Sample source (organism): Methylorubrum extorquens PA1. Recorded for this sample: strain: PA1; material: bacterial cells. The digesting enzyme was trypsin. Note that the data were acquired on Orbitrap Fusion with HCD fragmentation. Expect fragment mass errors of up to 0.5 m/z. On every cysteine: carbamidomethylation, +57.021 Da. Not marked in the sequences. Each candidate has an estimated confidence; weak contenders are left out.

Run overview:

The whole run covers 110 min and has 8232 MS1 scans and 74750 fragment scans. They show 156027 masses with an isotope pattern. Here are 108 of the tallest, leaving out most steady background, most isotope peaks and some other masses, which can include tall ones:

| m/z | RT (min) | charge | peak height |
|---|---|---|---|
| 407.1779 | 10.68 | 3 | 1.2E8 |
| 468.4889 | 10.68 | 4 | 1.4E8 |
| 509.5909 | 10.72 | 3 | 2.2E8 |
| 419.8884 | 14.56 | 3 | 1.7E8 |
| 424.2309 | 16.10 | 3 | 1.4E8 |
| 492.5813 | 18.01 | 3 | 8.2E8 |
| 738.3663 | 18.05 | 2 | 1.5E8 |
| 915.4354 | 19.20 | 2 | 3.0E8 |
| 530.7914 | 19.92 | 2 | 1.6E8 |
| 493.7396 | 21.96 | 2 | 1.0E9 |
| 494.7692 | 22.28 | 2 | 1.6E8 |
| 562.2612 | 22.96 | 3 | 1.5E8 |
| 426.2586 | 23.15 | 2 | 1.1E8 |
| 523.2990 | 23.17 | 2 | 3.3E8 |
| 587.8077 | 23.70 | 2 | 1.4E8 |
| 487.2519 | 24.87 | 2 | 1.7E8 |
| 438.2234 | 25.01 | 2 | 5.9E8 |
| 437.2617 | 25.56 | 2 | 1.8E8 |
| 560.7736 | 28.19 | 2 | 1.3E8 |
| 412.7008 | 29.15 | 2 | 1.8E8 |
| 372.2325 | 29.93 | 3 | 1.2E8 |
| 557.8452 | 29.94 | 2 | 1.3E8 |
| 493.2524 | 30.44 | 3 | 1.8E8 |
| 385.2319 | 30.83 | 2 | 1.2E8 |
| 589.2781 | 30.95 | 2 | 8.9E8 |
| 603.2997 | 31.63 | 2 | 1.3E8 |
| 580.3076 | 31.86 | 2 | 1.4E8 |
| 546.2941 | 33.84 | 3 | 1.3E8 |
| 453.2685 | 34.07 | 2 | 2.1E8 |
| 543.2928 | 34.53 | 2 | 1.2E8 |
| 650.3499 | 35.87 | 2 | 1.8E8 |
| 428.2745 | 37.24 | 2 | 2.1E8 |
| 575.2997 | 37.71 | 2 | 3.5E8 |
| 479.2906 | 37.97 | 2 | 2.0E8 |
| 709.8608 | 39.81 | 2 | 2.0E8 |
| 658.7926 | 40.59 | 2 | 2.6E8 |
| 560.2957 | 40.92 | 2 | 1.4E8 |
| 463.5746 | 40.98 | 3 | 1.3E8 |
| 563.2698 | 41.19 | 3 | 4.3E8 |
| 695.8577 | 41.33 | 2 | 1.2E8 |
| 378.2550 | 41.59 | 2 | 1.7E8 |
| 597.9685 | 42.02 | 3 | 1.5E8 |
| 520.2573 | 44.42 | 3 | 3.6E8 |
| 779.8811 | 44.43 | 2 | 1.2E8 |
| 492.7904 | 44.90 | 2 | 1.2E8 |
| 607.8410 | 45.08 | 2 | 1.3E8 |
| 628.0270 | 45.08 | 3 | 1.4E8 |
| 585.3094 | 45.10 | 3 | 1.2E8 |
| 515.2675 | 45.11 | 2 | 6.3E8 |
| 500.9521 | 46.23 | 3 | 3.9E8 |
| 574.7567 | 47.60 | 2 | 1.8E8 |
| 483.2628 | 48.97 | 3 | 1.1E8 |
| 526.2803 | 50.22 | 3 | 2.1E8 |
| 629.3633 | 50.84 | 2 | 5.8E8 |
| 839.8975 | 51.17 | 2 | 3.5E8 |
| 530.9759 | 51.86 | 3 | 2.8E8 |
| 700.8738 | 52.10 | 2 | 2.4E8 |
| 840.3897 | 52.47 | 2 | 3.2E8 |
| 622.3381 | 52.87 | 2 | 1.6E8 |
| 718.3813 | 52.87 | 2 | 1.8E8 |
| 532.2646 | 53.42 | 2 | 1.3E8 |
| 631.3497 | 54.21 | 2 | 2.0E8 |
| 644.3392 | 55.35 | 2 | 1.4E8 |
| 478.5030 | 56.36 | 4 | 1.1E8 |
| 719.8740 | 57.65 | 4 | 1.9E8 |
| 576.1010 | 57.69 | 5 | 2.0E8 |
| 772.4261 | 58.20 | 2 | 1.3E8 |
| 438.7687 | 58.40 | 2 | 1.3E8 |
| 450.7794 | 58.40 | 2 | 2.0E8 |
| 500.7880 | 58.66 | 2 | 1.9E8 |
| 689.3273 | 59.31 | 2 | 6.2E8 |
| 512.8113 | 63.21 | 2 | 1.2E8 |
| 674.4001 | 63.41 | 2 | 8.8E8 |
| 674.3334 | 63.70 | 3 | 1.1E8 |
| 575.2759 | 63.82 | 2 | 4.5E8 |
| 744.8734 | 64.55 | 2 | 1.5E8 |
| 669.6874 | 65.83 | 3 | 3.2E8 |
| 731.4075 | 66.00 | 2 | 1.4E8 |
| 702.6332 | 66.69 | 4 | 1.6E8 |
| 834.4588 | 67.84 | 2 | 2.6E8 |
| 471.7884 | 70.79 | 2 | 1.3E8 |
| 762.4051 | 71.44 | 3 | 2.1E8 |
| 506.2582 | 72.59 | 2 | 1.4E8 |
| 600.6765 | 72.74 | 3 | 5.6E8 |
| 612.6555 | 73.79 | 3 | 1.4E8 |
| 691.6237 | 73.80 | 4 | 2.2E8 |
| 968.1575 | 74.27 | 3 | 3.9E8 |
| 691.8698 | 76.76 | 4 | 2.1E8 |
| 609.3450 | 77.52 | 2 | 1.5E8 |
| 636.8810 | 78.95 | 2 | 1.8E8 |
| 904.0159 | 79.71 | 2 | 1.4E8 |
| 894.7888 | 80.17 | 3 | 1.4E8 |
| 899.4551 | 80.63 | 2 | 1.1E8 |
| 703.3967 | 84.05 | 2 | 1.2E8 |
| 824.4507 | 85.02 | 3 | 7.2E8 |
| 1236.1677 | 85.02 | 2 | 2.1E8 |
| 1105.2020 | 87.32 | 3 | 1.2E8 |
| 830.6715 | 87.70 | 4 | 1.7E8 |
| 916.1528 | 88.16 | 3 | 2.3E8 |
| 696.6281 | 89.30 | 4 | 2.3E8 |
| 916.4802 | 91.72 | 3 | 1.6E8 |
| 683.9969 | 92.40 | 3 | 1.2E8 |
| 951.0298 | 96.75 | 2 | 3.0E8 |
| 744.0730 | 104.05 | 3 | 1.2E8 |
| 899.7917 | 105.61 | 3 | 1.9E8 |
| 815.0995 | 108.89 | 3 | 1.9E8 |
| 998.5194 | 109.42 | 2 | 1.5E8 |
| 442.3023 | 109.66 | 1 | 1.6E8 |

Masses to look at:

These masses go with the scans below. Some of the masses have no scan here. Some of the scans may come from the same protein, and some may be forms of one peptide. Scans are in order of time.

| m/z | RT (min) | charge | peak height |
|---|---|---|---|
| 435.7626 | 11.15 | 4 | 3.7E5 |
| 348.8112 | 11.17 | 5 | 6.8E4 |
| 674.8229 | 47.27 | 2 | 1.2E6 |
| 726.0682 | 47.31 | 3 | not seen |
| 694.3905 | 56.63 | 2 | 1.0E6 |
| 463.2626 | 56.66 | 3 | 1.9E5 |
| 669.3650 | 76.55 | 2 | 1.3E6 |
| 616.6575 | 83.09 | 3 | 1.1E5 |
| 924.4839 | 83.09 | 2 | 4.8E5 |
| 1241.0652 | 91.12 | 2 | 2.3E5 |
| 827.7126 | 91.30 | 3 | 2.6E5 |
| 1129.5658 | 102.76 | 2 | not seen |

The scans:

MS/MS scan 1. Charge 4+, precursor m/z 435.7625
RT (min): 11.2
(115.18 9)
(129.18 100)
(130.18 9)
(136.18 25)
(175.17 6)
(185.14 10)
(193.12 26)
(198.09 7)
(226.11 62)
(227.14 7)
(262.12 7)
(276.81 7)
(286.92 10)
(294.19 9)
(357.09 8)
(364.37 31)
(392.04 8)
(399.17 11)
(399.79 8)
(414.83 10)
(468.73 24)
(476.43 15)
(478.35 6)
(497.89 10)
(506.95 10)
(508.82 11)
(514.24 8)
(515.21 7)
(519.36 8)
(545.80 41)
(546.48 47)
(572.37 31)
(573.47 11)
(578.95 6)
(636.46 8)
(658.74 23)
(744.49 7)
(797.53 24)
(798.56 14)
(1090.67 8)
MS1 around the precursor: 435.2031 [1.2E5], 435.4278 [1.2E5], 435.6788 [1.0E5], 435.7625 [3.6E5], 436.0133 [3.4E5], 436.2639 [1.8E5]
Assignments: y1 (175.17) | b5(2+) (262.12) | y5(2+) (286.92) | y10(3+) (364.37) | y7(2+) (399.17) | y10(2+) (545.80) | y5 (572.37) | y5 isotope (573.47) | y12(2+) (658.74) | y7 (797.53) | y7 isotope (798.56) | y10 (1090.67)
Matches: {"AKPQPKPPVPKPQTAR": "90%"}
From: Transcription-repair-coupling factor (mfd, A0AAX3WE50, Methylorubrum extorquens)

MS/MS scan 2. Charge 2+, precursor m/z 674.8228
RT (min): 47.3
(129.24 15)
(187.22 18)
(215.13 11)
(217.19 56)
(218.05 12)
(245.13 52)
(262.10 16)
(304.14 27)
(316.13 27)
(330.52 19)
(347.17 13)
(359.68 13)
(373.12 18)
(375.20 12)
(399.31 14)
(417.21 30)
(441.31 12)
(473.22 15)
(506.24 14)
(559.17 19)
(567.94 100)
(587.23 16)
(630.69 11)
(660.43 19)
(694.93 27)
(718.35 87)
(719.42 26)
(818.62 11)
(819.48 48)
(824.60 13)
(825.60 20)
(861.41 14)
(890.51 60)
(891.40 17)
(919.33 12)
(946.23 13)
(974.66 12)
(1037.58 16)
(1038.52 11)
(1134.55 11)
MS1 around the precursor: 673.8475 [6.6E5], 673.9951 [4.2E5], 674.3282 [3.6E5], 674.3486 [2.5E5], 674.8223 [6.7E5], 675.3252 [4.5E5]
Assignments: a2 (187.22) | b2 (215.13) | y2 (304.14) | y6(2+) (359.68) | b4-18 (441.31) | y4 (506.24) | y10(2+) (567.94) | y6 (718.35) | y6 isotope (719.42) | y7 (819.48) | b8-18 (825.60) | y8 (890.51) | y8 isotope (891.40) | y9 (1037.58) | y9 isotope (1038.52) | y10 (1134.55)
Matches: {"LTPFATPDSDER": "98%"}
From: Transcription-repair-coupling factor (mfd, A0AAX3WE50, Methylorubrum extorquens)

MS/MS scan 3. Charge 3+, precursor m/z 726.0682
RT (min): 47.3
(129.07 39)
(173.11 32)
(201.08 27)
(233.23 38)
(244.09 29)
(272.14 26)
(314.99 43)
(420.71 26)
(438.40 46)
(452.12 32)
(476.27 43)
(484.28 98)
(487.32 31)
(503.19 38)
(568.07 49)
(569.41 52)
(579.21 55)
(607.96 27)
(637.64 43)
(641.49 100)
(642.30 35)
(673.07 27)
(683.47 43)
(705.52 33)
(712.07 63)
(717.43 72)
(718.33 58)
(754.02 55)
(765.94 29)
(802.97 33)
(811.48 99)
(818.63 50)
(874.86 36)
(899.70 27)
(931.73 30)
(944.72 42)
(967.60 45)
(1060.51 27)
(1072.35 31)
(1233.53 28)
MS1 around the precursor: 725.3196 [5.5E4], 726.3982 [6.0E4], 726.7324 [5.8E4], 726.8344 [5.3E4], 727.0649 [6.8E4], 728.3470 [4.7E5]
Assignments: b1 (173.11) | b2 (244.09) | y2 (272.14) | b3 (314.99) | y8(2+) (484.28) | y14(3+) (503.19) | y10(2+) (569.41) | y5 (579.21) | y12(2+) (641.49) | y13(2+) (705.52) | y14(2+) (754.02) | y16(2+) (874.86) | y17(2+) (931.73) | y8 (967.60)
Matches: {"[Carbamyl]-EAALKNPQSGVAPYKPLPPR": "90%"}
From: Transcription-repair-coupling factor (mfd, A0AAX3WE50, Methylorubrum extorquens)

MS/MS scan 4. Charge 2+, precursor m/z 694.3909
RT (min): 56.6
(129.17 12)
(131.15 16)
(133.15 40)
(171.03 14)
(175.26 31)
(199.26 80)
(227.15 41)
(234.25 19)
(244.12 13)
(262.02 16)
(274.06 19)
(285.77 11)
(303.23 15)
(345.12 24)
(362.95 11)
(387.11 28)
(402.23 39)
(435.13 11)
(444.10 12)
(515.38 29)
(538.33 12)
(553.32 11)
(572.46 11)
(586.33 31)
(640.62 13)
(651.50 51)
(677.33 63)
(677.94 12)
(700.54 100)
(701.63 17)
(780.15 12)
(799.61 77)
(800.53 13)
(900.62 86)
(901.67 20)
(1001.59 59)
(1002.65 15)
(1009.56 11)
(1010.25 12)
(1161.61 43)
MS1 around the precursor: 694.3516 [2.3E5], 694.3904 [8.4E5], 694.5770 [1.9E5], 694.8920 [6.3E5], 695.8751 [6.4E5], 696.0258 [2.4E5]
Assignments: y1 (175.26) | a2 (199.26) | b2 (227.15) | y2 (303.23) | b3 (387.11) | y3 (402.23) | y4 (515.38) | y10-18(2+) or b5-17 (572.46) | y5 (586.33) | y6 (700.54) | y6 isotope (701.63) | y7 (799.61) | y7 isotope (800.53) | y8 (900.62) | y8 isotope (901.67) | y9 (1001.59) | y9 isotope (1002.65) | y10 (1161.61)
Matches: {"ILCTTVNALVQR": "99%"}
From: Transcription-repair-coupling factor (mfd, A0AAX3WE50, Methylorubrum extorquens)

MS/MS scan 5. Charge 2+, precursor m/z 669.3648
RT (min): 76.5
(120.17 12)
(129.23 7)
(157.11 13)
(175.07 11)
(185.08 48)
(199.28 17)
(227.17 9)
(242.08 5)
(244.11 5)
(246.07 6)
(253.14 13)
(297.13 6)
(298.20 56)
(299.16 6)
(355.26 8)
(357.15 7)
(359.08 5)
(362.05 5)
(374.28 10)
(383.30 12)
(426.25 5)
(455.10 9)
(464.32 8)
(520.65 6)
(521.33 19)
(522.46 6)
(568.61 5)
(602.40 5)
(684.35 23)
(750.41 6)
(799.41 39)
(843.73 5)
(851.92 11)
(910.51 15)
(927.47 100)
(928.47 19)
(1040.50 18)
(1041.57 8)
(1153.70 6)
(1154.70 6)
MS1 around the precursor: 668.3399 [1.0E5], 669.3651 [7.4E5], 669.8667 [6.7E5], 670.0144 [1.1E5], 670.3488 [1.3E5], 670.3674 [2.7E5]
Assignments: imm. F (120.17) | a2 or y1-18 (157.11) | y1 (175.07) | b2 (185.08) | y2 (246.07) | b3 (298.20) | y3-17 (357.15) | y3 (374.28) | a4 (383.30) | y7(2+) (464.32) | y8(2+) (520.65) | y4 (521.33) | y5 (684.35) | y6 (799.41) | y7 (927.47) | y7 isotope (928.47) | y8 (1040.50) | y8 isotope (1041.57) | y9 (1153.70)
Matches: {"LALIQDYFQAR": "99%"}
From: Transcription-repair-coupling factor (mfd, A0AAX3WE50, Methylorubrum extorquens)

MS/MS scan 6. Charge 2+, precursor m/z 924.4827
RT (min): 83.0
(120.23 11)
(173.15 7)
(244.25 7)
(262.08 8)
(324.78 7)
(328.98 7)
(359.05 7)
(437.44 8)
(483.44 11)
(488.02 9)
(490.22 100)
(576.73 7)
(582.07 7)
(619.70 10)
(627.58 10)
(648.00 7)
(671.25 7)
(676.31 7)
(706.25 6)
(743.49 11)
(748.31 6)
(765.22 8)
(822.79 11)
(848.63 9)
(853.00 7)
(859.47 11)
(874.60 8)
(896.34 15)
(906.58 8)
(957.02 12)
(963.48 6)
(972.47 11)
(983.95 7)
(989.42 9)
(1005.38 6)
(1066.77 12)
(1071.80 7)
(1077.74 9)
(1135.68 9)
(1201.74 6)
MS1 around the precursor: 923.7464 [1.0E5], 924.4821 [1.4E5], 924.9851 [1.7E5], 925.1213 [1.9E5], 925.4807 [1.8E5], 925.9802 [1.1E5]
Assignments: imm. F (120.23) | y2 (262.08) | y4 (490.22) | y6-17 (671.25) | a7 (706.25) | y8 (859.47) | y9 (972.47) | b10 (989.42)
Matches: {"VAVETFSAAIGNVVPMDK": "90%"}
From: Transcription-repair-coupling factor (mfd, A0AAX3WE50, Methylorubrum extorquens)

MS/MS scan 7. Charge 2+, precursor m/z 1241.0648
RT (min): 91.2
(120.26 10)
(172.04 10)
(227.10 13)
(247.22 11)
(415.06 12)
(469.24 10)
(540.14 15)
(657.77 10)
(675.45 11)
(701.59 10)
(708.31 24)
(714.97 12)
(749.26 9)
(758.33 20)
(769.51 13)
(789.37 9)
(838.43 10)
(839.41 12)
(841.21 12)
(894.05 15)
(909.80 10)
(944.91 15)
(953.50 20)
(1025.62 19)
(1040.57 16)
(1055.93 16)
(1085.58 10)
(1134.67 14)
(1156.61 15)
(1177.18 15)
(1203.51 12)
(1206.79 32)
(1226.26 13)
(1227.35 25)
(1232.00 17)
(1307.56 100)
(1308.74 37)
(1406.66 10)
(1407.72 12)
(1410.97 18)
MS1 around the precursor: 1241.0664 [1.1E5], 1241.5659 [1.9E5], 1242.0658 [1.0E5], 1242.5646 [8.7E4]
Assignments: b2 (247.22) | b4 (415.06) | a7 (758.33) | y6 (838.43) | b8-18 (839.41) | y7 (953.50) | b11-18 (1156.61) | precursor-18(2+) (1232.00) | y10 (1307.56) | y10 isotope (1308.74) | y11 (1406.66)
Matches: {"FVAPEIEAMSVPAWDCQPYDR": "90%"}
From: Transcription-repair-coupling factor (mfd, A0AAX3WE50, Methylorubrum extorquens)

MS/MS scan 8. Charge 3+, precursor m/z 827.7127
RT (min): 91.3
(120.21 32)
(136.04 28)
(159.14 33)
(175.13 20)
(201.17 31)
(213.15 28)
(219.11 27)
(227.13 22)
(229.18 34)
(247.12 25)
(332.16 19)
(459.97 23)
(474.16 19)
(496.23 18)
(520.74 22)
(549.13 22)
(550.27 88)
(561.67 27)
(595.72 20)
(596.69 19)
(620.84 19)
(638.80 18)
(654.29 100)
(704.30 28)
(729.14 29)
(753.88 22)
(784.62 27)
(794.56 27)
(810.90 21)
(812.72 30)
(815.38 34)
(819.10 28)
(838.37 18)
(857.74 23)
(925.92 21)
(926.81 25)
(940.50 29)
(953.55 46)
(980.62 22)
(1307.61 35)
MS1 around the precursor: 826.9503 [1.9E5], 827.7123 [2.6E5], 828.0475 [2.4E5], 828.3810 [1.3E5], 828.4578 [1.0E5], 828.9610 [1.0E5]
The same neutral mass as scan 7, at another charge and at about the same time. Shared peaks include scan 7's b2, y6, y7 and y10.
Assignments: imm. F (120.21) | imm. Y (136.04) | imm. W (159.14) | y1 (175.13) | a2 (219.11) | y3(2+) (227.13) | b2-18 (229.18) | b2 (247.12) | y4 (550.27) | y10(2+) (654.29) | y11(2+) (704.30) | y13(2+) (812.72) | y6 (838.37) | b8 (857.74) | y7 (953.55) | y10 (1307.61)
Matches: {"FVAPEIEAMSVPAWDCQPYDR": "90%"}
From: Transcription-repair-coupling factor (mfd, A0AAX3WE50, Methylorubrum extorquens)

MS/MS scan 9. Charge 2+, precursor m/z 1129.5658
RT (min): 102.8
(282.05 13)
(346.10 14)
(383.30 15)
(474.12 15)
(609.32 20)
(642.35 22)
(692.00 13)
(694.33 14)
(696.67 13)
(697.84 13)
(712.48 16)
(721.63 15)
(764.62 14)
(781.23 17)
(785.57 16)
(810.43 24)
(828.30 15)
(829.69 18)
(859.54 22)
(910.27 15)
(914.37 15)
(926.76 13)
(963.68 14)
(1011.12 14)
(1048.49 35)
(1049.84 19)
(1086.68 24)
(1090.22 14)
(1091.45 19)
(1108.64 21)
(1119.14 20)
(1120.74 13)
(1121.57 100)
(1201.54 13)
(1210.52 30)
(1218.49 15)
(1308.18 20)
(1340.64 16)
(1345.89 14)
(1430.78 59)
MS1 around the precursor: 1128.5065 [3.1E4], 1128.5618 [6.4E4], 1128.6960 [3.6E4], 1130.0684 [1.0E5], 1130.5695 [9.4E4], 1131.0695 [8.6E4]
Assignments: y4 (474.12) | b7 (642.35) | b9-18 or y8-18 (810.43) | b9 or y8 (828.30) | precursor-18(2+) (1120.74) | y12-17 (1201.54) | y12 (1218.49) | y14 (1430.78)
Matches: {"GDSPTLASVPDGFDALVAADLAR": "40%"}
From: Transcription-repair-coupling factor (mfd, A0AAX3WE50, Methylorubrum extorquens), if the peptide is right

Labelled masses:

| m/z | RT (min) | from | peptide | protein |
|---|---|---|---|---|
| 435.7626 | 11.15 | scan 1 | AKPQPKPPVPKPQTAR | mfd |
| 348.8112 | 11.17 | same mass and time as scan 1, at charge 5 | AKPQPKPPVPKPQTAR | mfd |
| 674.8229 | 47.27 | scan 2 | LTPFATPDSDER | mfd |
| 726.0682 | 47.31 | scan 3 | [Carbamyl]-EAALKNPQSGVAPYKPLPPR | mfd |
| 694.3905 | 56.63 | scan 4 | ILCTTVNALVQR | mfd |
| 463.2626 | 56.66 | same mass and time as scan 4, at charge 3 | ILCTTVNALVQR | mfd |
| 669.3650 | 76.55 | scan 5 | LALIQDYFQAR | mfd |
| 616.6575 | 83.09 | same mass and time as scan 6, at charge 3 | VAVETFSAAIGNVVPMDK | mfd |
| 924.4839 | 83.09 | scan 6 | VAVETFSAAIGNVVPMDK | mfd |
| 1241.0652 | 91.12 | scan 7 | FVAPEIEAMSVPAWDCQPYDR | mfd |
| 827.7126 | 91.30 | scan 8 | FVAPEIEAMSVPAWDCQPYDR | mfd |
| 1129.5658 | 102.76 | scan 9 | GDSPTLASVPDGFDALVAADLAR (only a guess) | mfd, if the peptide is right |

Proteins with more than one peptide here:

- Scans 1, 2, 3, 4, 5, 6, 7 and 8: 7 peptides of Transcription-repair-coupling factor (mfd, A0AAX3WE50, Methylorubrum extorquens). These scans cover residues 2-17, 89-109, 139-150, 157-174, 328-358 and 379-390 of its 1196 residues. Scan 9 may belong here too.